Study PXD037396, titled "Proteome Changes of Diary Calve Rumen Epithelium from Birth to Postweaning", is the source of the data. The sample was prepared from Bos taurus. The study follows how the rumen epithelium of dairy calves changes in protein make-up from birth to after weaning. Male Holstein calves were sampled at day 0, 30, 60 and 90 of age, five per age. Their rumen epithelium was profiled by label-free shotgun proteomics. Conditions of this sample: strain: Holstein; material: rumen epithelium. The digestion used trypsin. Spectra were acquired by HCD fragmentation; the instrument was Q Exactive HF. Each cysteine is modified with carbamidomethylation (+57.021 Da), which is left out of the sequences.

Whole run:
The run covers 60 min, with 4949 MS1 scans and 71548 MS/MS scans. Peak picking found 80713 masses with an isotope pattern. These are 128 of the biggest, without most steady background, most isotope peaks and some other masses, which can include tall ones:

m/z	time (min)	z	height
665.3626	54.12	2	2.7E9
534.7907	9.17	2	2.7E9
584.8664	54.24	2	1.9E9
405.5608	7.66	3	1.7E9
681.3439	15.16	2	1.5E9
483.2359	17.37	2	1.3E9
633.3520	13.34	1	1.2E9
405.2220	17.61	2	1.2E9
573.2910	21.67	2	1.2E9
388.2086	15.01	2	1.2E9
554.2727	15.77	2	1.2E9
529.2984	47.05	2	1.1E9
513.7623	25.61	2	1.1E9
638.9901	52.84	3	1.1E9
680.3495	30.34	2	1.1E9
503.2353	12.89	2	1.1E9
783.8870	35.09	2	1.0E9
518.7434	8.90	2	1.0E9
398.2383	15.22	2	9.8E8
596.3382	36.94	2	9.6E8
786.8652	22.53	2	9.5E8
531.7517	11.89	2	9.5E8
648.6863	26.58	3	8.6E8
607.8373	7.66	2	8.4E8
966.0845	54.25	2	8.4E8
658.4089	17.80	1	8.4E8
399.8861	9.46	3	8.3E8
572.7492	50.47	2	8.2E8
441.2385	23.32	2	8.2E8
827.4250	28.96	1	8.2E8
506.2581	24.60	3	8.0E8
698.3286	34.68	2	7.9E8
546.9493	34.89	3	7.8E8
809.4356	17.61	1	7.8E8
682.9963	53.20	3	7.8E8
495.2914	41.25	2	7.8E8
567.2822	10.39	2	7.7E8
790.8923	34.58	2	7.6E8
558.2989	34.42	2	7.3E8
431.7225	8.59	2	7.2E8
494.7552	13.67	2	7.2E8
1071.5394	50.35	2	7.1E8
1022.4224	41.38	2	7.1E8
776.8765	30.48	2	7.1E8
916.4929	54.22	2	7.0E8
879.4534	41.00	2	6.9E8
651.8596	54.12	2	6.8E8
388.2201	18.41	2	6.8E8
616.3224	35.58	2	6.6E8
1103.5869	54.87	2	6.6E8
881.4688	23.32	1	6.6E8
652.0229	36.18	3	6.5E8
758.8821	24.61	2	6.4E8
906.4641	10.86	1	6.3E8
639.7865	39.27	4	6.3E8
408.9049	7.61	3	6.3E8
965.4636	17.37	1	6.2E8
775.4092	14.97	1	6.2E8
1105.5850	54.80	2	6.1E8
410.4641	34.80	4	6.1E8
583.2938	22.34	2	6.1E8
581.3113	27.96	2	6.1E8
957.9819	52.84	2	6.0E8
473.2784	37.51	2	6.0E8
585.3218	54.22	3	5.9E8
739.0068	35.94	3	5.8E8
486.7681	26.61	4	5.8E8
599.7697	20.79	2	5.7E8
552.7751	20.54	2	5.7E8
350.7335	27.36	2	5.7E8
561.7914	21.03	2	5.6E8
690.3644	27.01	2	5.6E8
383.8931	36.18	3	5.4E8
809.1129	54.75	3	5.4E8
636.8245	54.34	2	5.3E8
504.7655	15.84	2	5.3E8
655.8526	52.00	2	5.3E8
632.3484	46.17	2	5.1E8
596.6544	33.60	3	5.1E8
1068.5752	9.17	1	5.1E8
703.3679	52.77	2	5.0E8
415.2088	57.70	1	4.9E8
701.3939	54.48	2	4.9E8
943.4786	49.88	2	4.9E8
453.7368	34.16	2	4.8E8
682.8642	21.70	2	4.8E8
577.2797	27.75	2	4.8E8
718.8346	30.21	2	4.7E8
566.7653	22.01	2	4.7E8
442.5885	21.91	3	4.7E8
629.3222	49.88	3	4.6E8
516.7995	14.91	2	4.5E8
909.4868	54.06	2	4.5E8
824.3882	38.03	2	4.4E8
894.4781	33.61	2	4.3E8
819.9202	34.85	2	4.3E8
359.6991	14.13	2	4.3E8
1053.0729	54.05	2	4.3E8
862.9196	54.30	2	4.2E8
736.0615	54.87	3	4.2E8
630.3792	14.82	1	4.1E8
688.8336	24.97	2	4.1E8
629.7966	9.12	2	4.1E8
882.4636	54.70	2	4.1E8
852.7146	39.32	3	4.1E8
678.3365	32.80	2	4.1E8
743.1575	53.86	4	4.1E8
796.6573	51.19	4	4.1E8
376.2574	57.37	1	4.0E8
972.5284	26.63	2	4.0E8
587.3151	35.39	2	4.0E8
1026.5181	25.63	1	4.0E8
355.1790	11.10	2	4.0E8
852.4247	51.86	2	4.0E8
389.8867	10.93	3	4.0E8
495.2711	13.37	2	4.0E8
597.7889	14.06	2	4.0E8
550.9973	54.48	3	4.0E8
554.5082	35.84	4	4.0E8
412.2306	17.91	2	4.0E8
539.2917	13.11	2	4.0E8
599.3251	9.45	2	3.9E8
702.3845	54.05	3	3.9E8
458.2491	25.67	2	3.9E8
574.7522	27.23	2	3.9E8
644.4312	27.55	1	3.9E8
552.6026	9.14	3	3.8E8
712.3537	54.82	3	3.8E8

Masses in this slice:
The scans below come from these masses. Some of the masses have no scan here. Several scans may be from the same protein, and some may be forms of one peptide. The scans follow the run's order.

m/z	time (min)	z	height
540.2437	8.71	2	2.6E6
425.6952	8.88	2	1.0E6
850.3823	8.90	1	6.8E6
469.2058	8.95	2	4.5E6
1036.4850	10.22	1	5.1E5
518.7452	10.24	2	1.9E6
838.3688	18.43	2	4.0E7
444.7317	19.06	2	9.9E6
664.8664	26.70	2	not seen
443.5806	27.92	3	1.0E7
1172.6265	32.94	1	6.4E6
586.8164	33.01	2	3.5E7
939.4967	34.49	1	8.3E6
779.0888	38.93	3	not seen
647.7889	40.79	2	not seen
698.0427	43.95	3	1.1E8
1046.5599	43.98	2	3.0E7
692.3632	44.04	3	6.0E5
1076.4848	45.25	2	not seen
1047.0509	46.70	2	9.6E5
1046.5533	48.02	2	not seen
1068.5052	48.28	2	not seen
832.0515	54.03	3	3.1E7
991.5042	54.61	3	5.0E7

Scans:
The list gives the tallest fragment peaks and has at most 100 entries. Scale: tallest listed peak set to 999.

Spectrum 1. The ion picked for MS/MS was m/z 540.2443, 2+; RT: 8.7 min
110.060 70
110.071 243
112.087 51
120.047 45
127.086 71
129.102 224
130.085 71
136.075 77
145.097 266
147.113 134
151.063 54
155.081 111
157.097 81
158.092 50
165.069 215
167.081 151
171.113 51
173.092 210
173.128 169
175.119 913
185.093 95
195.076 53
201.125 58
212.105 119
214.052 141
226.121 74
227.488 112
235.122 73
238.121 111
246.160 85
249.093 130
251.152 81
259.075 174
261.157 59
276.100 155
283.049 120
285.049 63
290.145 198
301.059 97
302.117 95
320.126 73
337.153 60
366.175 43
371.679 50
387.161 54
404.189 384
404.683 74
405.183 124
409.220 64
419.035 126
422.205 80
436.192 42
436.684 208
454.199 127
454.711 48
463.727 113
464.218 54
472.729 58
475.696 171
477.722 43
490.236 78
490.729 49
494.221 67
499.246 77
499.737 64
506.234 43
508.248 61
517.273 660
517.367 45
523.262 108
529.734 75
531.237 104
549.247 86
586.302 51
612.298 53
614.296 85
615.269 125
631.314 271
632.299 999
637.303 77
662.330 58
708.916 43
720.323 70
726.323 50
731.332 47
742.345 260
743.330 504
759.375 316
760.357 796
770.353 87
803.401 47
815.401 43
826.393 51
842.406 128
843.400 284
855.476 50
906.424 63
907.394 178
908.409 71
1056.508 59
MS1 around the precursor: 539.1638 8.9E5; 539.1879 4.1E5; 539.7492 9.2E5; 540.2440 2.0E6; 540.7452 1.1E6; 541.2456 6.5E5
Interpreted peaks:
ion	m/z
y1	175.119
y2	290.145
y3	404.189
y4	517.273
y5	632.299
y6	760.357
y7	907.394
y7++	454.199
b2	173.092
b3	320.126
y1-NH3	158.092
y3-NH3	387.161
y5-NH3	615.269
y6-H2O	742.345
y6-NH3	743.330
y6-H2O++	371.679
y7-CH4SO	843.400
b2-H2O	155.081
b3-H2O	302.117
b6-CH4SO	612.298
a2	145.097
precursor-H2O++	531.237
internal-M(ox)Q	276.100
immonium R-NH3	112.087
Sequence: ATM(ox)QN(deam)LNDR
Assignment confidence: 95%

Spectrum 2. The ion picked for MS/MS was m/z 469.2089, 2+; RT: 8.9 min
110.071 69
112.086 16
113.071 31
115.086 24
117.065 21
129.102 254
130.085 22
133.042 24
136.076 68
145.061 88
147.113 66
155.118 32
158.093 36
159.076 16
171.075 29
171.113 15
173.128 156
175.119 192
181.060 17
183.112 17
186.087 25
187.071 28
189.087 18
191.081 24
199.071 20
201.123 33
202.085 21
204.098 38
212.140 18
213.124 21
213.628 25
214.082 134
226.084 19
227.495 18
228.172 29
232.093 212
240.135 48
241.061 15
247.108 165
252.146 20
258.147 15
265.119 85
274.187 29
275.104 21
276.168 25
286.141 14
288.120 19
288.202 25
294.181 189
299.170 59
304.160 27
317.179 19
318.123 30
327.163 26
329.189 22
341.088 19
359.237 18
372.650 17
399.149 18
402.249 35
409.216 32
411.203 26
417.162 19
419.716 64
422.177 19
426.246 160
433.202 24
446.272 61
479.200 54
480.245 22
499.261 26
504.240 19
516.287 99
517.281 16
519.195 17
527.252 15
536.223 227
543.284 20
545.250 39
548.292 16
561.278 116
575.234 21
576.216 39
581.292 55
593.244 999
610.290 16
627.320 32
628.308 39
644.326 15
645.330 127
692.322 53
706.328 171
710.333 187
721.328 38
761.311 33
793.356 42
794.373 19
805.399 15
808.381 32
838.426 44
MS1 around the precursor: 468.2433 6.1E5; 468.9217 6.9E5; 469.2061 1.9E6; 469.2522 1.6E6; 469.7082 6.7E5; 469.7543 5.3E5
Interpreted peaks:
ion	m/z
y1	175.119
y3	422.177
y4	479.200
y5	536.223
y6	593.244
y7	706.328
y8	793.356
b2	145.061
b3	232.093
y1-NH3	158.093
y2-NH3	318.123
y5-NH3	519.195
y6-H2O	575.234
y6-NH3	576.216
y6-H2O++	288.120
b3-H2O	214.082
b4-H2O	327.163
a2	117.065
a3	204.098
internal-LG	171.113
internal-SL-CO	173.128
internal-SL-H2O	183.112
internal-SL	201.123
immonium R-NH3	112.086
immonium C(cam)	133.042
Sequence: SGSLGGGSCR
Assignment confidence: 99%

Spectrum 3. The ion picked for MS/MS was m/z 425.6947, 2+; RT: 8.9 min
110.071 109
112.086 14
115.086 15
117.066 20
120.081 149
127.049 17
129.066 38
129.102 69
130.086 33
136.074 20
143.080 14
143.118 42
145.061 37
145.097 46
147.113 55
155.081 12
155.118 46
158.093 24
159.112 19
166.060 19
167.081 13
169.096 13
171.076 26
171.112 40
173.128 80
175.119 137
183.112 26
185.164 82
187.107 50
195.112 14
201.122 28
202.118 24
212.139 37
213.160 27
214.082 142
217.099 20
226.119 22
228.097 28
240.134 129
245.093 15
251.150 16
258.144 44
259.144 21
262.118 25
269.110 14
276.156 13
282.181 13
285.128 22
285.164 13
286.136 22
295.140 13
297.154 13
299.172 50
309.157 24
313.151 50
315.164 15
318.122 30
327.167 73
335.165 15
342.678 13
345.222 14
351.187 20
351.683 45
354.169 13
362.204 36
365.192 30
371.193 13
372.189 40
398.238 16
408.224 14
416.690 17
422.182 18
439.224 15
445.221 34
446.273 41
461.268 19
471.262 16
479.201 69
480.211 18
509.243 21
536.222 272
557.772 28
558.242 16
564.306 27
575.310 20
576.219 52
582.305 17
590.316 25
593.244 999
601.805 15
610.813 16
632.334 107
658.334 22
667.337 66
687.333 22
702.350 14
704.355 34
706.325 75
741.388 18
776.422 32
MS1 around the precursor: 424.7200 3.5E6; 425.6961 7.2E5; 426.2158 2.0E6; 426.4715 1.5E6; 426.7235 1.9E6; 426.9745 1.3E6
Against scan 2, the neutral mass is about 87.03 Da lighter. The peaks in common include scan 2's y1, y3, y4, y5, y6 and y7. Shifted by that mass: that scan's b3 to 145.061 (b2 here).
Interpreted peaks:
ion	m/z
y1	175.119
y3	422.182
y4	479.201
y5	536.222
y6	593.244
y7	706.325
b2	145.061
b3	258.144
b4	315.164
b5	372.189
y1-NH3	158.093
y2-NH3	318.122
y6-NH3	576.219
b2-H2O	127.049
b3-H2O	240.134
b4-H2O	297.154
a2	117.066
precursor-H2O++	416.690
internal-LG-CO	143.118
internal-LG	171.112
internal-SL-CO	173.128
internal-SL-H2O	183.112
internal-SL	201.122
immonium R-NH3	112.086
Sequence: GSLGGGSCR
Assignment confidence: 99%

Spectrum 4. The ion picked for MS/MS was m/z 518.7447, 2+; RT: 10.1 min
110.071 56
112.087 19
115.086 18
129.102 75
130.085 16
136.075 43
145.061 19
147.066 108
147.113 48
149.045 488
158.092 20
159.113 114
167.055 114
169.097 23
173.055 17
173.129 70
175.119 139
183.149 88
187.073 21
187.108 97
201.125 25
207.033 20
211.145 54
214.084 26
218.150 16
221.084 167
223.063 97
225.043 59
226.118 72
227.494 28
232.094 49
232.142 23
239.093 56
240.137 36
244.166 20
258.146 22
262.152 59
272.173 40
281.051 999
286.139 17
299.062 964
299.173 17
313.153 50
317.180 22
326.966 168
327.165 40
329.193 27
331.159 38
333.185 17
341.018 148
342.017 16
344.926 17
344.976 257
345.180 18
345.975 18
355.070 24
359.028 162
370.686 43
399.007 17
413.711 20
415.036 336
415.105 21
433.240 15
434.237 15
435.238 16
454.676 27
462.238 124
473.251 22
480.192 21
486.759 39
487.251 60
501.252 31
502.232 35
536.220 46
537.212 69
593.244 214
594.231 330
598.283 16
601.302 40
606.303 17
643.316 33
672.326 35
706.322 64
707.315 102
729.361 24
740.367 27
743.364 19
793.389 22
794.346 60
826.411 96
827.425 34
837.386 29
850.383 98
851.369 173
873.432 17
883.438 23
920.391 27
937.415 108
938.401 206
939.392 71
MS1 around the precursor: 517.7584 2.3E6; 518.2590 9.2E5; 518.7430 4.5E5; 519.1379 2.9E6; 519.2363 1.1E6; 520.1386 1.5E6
Against scan 2, this peptide measures about 99.07 Da heavier. Shared peaks include scan 2's y1, y5, y6 and y7. Moved by the same mass: that scan's b3 to 331.159 (b4 here).
Interpreted peaks:
ion	m/z
y1	175.119
y5	536.220
y6	593.244
y7	706.322
y9	850.383
y10	937.415
b2	187.108
b4	331.159
y1-NH3	158.092
y10-NH3	920.391
b2-H2O	169.097
b3-H2O	226.118
b4-H2O	313.153
a2	159.113
immonium R-NH3	112.087
Sequence: VSGSLGGGSCR
Assignment confidence: 90%

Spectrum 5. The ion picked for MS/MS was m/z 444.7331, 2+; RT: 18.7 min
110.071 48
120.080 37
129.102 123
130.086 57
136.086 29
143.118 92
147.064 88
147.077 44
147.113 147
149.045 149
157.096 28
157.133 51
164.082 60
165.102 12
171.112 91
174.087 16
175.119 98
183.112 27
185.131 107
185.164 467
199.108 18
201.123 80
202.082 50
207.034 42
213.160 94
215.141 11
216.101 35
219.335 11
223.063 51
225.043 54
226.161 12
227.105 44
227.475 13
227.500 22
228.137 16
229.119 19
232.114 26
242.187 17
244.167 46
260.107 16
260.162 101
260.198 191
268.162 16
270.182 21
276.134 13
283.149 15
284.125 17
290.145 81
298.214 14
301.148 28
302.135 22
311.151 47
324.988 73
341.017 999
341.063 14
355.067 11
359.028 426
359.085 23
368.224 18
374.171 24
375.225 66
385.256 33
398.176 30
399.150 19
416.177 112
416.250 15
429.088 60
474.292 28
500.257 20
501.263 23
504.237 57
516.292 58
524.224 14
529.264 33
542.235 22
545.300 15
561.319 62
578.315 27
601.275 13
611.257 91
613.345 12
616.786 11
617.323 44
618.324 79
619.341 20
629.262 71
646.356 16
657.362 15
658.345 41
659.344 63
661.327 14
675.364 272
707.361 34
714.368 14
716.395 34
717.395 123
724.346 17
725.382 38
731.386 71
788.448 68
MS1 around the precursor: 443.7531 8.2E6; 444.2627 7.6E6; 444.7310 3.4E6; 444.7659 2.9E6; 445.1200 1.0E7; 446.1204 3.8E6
Interpreted peaks:
ion	m/z
y1	147.113
y2	260.198
y6	578.315
y7	725.382
b1	164.082
b2	311.151
b5	542.235
b6	629.262
y1-H2O	129.102
y1-NH3	130.086
y2-H2O	242.187
b5-H2O	524.224
b6-H2O	611.257
b7-H2O	724.346
a1	136.086
a6	601.275
immonium H	110.071
immonium F	120.080
Sequence: (+26)-HFSSGSIK
Assignment confidence: 40%
Could also be: anything else, 60%

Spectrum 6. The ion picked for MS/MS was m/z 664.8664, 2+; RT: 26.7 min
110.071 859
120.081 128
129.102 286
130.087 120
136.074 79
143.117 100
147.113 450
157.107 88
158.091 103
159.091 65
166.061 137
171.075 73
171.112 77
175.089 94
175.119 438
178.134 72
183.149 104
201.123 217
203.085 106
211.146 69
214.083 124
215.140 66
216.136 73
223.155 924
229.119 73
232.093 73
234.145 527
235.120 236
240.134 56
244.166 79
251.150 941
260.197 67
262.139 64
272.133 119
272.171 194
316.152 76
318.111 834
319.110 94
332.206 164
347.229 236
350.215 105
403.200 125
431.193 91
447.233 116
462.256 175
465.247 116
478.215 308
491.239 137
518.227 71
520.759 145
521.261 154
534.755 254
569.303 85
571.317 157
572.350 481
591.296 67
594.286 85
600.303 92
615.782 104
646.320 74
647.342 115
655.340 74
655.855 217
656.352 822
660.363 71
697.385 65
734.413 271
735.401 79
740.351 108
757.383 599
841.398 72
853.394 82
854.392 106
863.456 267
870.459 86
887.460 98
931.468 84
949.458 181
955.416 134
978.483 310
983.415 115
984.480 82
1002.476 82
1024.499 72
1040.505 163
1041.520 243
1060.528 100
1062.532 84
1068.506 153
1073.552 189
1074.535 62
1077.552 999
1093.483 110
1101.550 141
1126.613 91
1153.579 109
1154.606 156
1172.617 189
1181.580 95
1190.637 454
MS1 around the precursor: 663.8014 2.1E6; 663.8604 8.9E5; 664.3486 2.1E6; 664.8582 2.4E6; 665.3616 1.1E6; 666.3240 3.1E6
Interpreted peaks:
ion	m/z
y1	175.119
y5	572.350
y8	887.460
y10	1073.552
y11	1172.617
b5	571.317
b7	757.383
b8	870.459
b10	1041.520
b10++	521.261
b11	1154.606
y1-H2O	157.107
y1-NH3	158.091
b7-NH3	740.351
b10-NH3	1024.499
b11-NH3++	569.303
a11	1126.613
precursor-H2O++	655.855
precursor-NH3++	656.352
Sequence: RVSVEADINGLR
Assignment confidence: 99%

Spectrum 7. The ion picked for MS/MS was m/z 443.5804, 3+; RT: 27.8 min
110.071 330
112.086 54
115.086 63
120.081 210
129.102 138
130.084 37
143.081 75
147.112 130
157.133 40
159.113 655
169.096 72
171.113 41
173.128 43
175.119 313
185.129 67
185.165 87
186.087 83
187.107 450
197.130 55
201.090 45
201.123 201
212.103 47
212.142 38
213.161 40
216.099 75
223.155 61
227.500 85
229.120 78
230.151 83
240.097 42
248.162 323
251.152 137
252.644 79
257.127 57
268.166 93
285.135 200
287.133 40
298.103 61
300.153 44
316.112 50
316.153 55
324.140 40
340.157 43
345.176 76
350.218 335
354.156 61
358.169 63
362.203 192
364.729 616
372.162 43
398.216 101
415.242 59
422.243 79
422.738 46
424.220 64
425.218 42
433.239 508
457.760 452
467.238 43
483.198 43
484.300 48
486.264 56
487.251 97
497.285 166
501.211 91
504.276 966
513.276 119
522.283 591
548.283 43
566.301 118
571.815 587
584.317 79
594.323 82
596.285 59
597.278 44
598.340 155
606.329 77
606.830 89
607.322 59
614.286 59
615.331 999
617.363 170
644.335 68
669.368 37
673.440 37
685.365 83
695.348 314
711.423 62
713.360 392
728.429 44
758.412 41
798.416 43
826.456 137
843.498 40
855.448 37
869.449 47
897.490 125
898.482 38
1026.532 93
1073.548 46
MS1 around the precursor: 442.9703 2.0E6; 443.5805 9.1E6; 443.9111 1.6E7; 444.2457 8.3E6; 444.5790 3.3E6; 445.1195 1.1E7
Interpreted peaks:
ion	m/z
y1	175.119
y6++	364.729
y7++	422.243
y8++	457.760
y9++	522.283
y10++	571.815
y11++	615.331
b2	187.107
y4-NH3	484.300
y5-NH3	598.340
y6-NH3	711.423
y7-NH3	826.456
y8-NH3	897.490
y9-NH3	1026.532
y9-H2O++	513.276
y11-H2O++	606.329
b2-H2O	169.096
b3-H2O	268.166
a2	159.113
internal-GL	171.113
internal-VE-CO	201.123
internal-VE	229.120
internal-EAD-H2O	298.103
internal-VEA	300.153
internal-EAD	316.112
immonium R-NH3	112.086
y11-H2O++ isotope	606.830
Sequence: VSVEADINGLRR
Assignment confidence: 99%

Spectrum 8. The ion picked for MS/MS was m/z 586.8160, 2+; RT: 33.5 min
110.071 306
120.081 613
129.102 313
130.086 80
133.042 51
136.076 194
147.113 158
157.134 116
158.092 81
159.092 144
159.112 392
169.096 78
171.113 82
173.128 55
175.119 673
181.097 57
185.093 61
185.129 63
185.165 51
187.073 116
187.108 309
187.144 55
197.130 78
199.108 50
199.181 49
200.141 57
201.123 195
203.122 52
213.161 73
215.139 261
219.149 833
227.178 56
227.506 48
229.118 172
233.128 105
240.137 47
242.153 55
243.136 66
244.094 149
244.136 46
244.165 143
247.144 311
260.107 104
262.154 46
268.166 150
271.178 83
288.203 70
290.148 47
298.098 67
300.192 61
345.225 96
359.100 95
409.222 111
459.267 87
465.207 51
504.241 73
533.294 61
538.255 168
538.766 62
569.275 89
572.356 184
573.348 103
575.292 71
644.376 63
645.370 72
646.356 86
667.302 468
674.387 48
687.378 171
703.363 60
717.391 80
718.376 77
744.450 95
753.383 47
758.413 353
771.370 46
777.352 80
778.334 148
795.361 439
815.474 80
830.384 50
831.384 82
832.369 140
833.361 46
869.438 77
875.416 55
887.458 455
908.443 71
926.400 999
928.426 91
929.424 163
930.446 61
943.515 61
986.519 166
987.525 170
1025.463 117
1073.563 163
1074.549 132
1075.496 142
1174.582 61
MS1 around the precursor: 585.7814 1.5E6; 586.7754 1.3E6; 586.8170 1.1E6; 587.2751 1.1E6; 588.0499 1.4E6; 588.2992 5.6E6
Compared with scan 6, this peptide measures about 156.10 Da lighter. The peaks in common include that scan's y1, y5, y8 and y10.
Interpreted peaks:
ion	m/z
y1	175.119
y2	288.203
y3	345.225
y4	459.267
y5	572.356
y6	687.378
y7	758.413
y8	887.458
y9	986.519
y10	1073.563
b2	187.108
y1-NH3	158.092
y2-NH3	271.178
b2-H2O	169.096
b3-H2O	268.166
a2	159.112
y9 isotope	987.525
Sequence: VSVEADINGLR
Assignment confidence: 99%

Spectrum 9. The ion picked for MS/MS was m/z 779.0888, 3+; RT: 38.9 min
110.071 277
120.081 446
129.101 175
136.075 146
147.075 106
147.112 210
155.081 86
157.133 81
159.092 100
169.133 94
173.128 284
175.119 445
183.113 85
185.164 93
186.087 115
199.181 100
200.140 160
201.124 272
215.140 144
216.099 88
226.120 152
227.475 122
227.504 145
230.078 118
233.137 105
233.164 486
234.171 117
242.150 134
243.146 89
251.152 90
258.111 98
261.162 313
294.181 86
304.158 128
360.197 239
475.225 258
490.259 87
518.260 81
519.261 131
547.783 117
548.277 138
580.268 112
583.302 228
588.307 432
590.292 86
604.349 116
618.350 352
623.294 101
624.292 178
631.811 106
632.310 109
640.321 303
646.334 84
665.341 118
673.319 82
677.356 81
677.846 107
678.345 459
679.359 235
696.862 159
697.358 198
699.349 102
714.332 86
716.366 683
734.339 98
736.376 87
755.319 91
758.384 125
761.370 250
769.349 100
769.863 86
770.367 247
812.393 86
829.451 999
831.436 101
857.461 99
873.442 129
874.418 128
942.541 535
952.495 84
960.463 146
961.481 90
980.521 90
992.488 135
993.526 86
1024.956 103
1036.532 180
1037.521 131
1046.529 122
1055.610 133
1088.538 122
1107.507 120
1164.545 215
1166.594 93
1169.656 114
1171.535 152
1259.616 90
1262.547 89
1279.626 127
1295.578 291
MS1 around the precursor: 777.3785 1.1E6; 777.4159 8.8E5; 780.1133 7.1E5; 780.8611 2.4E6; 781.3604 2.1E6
Interpreted peaks:
ion	m/z
y1	175.119
y3	360.197
y4	475.225
y5	588.307
y6	716.366
y7	829.451
y8	942.541
y9	1055.610
y10	1169.656
b2	243.146
b9	980.521
b10++	547.783
b11++	583.302
b12	1279.626
b12++	640.321
b13++	696.862
y6-NH3	699.349
b2-NH3	226.120
b12-NH3++	631.811
b19-NH3++	1036.532
immonium H	110.071
b12-NH3++ isotope	632.310
b13++ isotope	697.358
Sequence: NKIHTATVDNANLLLQIDNAR with an M+1 precursor
Assignment confidence: 99%

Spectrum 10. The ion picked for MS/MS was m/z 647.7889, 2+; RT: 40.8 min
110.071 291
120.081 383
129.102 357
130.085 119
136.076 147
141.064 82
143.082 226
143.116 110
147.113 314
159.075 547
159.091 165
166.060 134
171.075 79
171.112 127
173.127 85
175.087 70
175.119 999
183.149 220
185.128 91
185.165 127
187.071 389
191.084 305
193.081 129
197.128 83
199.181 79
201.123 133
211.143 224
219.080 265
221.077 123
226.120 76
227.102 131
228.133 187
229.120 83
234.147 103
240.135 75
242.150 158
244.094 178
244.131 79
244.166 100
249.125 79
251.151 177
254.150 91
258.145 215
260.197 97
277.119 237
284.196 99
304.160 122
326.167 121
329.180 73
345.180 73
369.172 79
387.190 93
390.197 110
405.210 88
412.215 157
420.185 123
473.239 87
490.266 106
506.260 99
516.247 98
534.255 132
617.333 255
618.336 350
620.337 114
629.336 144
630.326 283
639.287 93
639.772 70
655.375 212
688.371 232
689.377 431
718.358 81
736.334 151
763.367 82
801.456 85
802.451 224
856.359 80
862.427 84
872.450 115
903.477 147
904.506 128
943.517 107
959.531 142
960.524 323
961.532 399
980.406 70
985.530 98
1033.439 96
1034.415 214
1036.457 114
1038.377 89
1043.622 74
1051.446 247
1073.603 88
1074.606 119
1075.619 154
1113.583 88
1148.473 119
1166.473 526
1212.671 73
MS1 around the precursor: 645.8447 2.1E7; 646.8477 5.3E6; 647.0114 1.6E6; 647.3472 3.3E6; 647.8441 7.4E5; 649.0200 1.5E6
Interpreted peaks:
ion	m/z
y1	147.113
y2	234.147
y7	980.406
y8	1051.446
y9	1166.473
b2	244.131
b9	1148.473
y1-H2O	129.102
y1-NH3	130.085
y8-H2O	1033.439
y8-NH3	1034.415
b2-H2O	226.120
b2-NH3	227.102
precursor-NH3++	639.287
immonium F	120.081
immonium W	159.091
Sequence: KDAEDWFFSK with a sodium ion in place of a proton (+21.982 Da) (unlocalised)
Assignment confidence: 90%

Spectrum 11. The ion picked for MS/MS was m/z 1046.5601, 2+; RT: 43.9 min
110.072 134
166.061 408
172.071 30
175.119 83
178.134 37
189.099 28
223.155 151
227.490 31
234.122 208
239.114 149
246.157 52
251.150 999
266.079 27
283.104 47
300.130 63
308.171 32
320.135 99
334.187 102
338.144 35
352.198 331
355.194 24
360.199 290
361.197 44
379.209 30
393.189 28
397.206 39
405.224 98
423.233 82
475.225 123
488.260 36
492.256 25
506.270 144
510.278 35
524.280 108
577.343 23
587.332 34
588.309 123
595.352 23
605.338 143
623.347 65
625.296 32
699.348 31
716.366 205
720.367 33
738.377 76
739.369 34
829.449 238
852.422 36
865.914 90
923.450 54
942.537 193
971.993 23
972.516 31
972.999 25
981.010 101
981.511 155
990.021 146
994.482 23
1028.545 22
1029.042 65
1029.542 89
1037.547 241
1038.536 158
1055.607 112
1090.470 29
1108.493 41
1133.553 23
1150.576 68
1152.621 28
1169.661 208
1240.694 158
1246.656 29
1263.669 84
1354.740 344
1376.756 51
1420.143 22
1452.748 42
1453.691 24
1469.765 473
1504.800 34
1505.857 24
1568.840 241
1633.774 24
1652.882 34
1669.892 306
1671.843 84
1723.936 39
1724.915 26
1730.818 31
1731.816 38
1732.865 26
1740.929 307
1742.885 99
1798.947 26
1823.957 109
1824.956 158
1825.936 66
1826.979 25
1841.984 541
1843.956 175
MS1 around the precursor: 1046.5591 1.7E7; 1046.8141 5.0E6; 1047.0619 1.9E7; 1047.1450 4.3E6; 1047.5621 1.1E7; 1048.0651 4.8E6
Interpreted peaks:
ion	m/z
y1	175.119
y2	246.157
y3	360.199
y4	475.225
y5	588.309
y6	716.366
y7	829.449
y8	942.537
y9	1055.607
y10	1169.661
y11	1240.694
y12	1354.740
y13	1469.765
y14	1568.840
y15	1669.892
y16	1740.929
y17	1841.984
y18++	990.021
b2	251.150
b3	352.198
b4	423.233
b5	524.280
b6	623.347
b7	738.377
b8	852.422
b9	923.450
b11	1150.576
b12	1263.669
b13	1376.756
b14	1504.800
y6-NH3	699.348
y10-NH3	1152.621
y13-NH3	1452.748
y15-NH3	1652.882
y17-H2O	1823.957
y17-NH3	1824.956
y18-H2O++	981.010
y18-NH3++	981.511
b3-H2O	334.187
b4-H2O	405.224
b5-H2O	506.270
b6-H2O	605.338
b7-H2O	720.367
b11-NH3	1133.553
b12-NH3	1246.656
a2	223.155
a6	595.352
precursor-H2O++	1037.547
internal-HT	239.114
immonium H	110.072
Sequence: IHTATVDNANLLLQIDNAR
Assignment confidence: 99%
Probably mixed in: NGQPESEDKYGTTPPQLDADSSYFLYSK, charge 3, m/z 1046.48; its peaks: b2 172.071, b3 300.130, y3 397.206, y8 994.482, y14 1633.774, y15 1730.818

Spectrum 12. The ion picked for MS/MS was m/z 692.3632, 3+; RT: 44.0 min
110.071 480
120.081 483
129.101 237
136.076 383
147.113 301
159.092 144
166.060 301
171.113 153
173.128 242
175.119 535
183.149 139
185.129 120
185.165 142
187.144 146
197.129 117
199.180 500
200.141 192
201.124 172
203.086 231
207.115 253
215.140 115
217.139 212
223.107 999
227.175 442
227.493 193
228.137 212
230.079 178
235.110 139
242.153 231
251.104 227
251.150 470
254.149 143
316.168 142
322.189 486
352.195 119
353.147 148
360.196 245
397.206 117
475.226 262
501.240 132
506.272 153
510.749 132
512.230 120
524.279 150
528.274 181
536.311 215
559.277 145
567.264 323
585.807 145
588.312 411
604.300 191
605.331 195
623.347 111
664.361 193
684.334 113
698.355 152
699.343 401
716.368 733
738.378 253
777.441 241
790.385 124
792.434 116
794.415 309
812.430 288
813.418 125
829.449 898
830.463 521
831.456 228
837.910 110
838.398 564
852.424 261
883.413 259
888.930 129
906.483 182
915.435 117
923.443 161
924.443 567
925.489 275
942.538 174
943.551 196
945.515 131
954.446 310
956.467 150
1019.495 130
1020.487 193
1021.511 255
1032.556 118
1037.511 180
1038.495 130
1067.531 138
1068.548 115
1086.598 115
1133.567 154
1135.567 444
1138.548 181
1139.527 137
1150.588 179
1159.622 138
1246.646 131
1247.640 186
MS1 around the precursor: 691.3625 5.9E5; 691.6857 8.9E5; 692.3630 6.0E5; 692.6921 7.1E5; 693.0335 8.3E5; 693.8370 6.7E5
Against scan 11, this peptide measures about 17.04 Da lighter. Recurring here: that scan's b9, y1, y3, y4, y5, y6, y7 and y8. Shifted by that mass: that scan's b12 to 1246.646.
Interpreted peaks:
ion	m/z
y1	175.119
y3	360.196
y4	475.226
y5	588.312
y6	716.368
y7	829.449
y8	942.538
b2	251.150
b3	352.195
b5	524.279
b6	623.347
b7	738.378
b8	852.424
b9	923.443
b10	1020.487
b10++	510.749
b11	1133.567
b12	1246.646
y6-H2O	698.355
y6-NH3	699.343
y7-NH3	812.430
b5-H2O	506.272
b6-H2O	605.331
b15-NH3++	792.434
b17-H2O++	906.483
immonium H	110.071
b12 isotope	1247.640
Sequence: IHTATVDNAN(-nh3)LLLQIDNAR
Assignment confidence: 70%
Could also be: anything else, 30%

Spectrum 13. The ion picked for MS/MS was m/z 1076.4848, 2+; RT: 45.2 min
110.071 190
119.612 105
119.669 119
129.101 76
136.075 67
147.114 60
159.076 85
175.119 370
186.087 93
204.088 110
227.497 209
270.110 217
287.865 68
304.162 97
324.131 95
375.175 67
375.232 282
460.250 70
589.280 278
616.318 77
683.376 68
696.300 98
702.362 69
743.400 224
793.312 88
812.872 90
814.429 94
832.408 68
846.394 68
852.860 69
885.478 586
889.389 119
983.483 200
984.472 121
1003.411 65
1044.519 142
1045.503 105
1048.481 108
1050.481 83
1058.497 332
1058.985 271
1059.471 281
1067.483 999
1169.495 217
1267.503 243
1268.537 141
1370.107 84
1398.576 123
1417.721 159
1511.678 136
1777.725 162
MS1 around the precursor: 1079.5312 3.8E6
Interpreted peaks:
ion	m/z
y1	175.119
y3	375.232
y7	743.400
y8	814.429
y9	885.478
y11	1169.495
y15++	812.872
b2	186.087
b10	983.483
b12	1267.503
b18	1777.725
precursor-H2O++	1067.483
Sequence: GQVGGEINVEMDAAPGVDLSR with a calcium ion in place of two protons (+37.947 Da); the site is not settled
Assignment confidence: 40%
Could also be: anything else, 60%

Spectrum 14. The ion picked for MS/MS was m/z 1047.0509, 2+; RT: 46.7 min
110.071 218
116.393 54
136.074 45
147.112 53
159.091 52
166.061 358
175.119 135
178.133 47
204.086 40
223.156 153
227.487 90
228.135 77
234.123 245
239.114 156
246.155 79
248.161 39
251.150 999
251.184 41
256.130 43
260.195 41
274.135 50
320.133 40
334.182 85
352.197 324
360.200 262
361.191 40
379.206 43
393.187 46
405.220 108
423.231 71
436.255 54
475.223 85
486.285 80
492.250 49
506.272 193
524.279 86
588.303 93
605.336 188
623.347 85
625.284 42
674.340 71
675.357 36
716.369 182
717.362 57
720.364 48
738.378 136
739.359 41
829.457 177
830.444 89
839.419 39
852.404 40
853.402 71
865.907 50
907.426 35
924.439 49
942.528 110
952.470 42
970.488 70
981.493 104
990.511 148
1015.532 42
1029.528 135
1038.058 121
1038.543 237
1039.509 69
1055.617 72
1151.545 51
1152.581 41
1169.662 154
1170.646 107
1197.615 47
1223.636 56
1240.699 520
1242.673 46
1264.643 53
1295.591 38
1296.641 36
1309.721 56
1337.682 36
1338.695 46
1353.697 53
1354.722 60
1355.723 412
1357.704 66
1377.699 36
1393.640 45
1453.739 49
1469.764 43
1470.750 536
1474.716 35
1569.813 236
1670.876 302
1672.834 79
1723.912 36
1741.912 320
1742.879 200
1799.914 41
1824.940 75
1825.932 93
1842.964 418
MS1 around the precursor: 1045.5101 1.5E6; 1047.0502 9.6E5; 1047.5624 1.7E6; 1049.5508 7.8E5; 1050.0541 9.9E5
Relative to scan 11, the neutral mass is about 0.98 Da heavier. Shared peaks include scan 11's y4, y5, y6, y7, y8, y9, y10 and y11. Moved by the same mass: scan 11's b8 to 853.402, b9 to 924.439, b12 to 1264.643, y12 to 1355.723, y13 to 1470.750.
Interpreted peaks:
ion	m/z
y1	175.119
y2	246.155
y3	360.200
y4	475.223
y5	588.303
y6	716.369
y7	829.457
y8	942.528
y9	1055.617
y10	1169.662
y11	1240.699
y12	1355.723
y13	1470.750
y14	1569.813
y15	1670.876
y16	1741.912
y17	1842.964
y18++	990.511
b2	251.150
b3	352.197
b4	423.231
b5	524.279
b6	623.347
b7	738.378
b8	853.402
b9	924.439
b12	1264.643
y12-NH3	1338.695
y13-NH3	1453.739
y16-H2O	1723.912
y17-H2O	1824.940
y17-NH3	1825.932
y18-H2O++	981.493
b3-H2O	334.182
b4-H2O	405.220
b5-H2O	506.272
b6-H2O	605.336
b7-H2O	720.364
b9-NH3	907.426
a2	223.156
precursor-H2O++	1038.058
precursor-NH3++	1038.543
internal-NL	228.135
internal-HT	239.114
immonium H	110.071
Sequence: IHTATVDN(deam)ANLLLQIDNAR
Assignment confidence: 99%

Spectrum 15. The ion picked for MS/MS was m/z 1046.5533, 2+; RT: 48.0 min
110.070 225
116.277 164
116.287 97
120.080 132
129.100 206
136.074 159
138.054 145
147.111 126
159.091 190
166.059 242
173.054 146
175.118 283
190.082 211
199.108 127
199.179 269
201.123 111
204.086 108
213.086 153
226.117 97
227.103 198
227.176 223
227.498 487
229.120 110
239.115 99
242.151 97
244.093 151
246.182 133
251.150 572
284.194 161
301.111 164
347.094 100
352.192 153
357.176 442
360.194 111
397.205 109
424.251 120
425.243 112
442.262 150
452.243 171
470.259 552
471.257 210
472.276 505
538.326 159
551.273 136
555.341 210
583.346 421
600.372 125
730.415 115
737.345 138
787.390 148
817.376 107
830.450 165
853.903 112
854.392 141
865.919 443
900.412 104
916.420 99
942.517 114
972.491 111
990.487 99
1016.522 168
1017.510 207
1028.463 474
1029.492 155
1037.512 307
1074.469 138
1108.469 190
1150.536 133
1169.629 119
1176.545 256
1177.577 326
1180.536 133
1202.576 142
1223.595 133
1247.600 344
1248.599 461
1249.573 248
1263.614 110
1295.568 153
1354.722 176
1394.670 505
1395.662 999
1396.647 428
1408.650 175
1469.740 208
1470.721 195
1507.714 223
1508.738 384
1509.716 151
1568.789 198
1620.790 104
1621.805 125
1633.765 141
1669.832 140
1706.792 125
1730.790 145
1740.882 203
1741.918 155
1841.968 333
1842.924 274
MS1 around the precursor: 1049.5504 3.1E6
Same precursor as scan 11, but 4 min later. Recurring here: that scan's b2, b3, y1, y3, y8, y12, y13 and y17.
Interpreted peaks:
ion	m/z
y1	175.118
y3	360.194
y8	942.517
y12	1354.722
y13	1469.740
y16	1740.882
y17	1841.968
b2	251.150
b3	352.192
b10	1037.512
immonium H	110.070
Sequence: IHTATVDNANLLLQIDNAR
Assignment confidence: 90%

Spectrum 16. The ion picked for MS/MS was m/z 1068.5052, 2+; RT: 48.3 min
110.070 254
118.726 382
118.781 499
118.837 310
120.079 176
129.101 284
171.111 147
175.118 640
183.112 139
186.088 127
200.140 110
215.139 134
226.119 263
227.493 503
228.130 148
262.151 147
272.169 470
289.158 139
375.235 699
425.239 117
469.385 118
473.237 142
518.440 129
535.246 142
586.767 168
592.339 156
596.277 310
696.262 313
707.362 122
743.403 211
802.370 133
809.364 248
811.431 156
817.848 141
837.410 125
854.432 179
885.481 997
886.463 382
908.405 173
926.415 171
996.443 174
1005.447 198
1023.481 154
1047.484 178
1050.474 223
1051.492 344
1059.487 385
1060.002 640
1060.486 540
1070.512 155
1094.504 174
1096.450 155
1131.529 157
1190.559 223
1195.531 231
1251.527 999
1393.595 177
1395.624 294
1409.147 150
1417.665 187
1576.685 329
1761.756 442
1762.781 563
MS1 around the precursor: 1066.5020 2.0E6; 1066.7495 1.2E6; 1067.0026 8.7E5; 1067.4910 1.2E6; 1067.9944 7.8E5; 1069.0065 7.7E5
Interpreted peaks:
ion	m/z
y1	175.118
y2	262.151
y3	375.235
y7	743.403
y9	885.481
y11	1131.529
y18++	926.415
b2	186.088
b9	854.432
b10	1005.447
b12	1251.527
b14	1393.595
b18	1761.756
y4-NH3	473.237
b9-NH3	837.410
precursor-H2O++	1059.487
precursor-NH3++	1060.002
internal-APG	226.119
Sequence: GQVGGEINVEMDAAPGVDLSR plus a sodium ion in place of a proton (+21.982 Da), site not determined
Assignment confidence: 40%
Could also be: anything else, 60%

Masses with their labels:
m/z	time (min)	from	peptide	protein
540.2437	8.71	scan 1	ATM(ox)QN(deam)LNDR	KRT17 (or a close relative)
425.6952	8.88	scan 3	GSLGGGSCR	KRT17 (or a close relative)
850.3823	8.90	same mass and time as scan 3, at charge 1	GSLGGGSCR	KRT17 (or a close relative)
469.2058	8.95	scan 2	SGSLGGGSCR	KRT17 (or a close relative)
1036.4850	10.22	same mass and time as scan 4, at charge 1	VSGSLGGGSCR	KRT17 (or a close relative)
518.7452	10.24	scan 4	VSGSLGGGSCR	KRT17 (or a close relative)
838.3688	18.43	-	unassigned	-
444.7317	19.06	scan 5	(+26)-HFSSGSIK (only a guess)	KRT17 (or a close relative), if the peptide is right
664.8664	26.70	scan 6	RVSVEADINGLR	KRT17 (or a close relative)
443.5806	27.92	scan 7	VSVEADINGLRR	KRT17 (or a close relative)
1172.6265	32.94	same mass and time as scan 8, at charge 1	VSVEADINGLR	KRT17 (or a close relative)
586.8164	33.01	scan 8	VSVEADINGLR	KRT17 (or a close relative)
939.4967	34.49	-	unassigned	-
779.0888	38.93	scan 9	NKIHTATVDNANLLLQIDNAR with an M+1 precursor	KRT17 (or a close relative)
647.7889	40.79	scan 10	KDAEDWFFSK + a sodium ion in place of a proton (+21.982 Da) (site open)	KRT17 (or a close relative)
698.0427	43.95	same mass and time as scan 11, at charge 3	IHTATVDNANLLLQIDNAR	KRT17 (or a close relative)
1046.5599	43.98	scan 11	IHTATVDNANLLLQIDNAR	KRT17 (or a close relative)
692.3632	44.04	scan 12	IHTATVDNAN(-nh3)LLLQIDNAR (uncertain)	KRT17 (or a close relative), if the peptide is right
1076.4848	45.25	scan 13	GQVGGEINVEMDAAPGVDLSR with a calcium ion in place of two protons (+37.947 Da) (unlocalised) (only a guess)	KRT17 (or a close relative), if the peptide is right
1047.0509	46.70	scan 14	IHTATVDN(deam)ANLLLQIDNAR	KRT17 (or a close relative)
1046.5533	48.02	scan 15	IHTATVDNANLLLQIDNAR	KRT17 (or a close relative)
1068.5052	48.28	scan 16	GQVGGEINVEMDAAPGVDLSR and a sodium ion in place of a proton (+21.982 Da), position not fixed by the fragments (only a guess)	KRT17 (or a close relative), if the peptide is right
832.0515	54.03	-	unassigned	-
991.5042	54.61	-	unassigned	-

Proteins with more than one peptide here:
- Scans 1, 2, 3, 4, 6, 7, 8, 9, 10, 11, 14 and 15: 10 peptides of Keratin, type I cytoskeletal 17 (KRT17, A1L595). These scans cover residues 29-39, 94-102, 151-171, 188-200 and 277-286 of its 441 residues. Scans 5, 12, 13 and 16 may belong here too.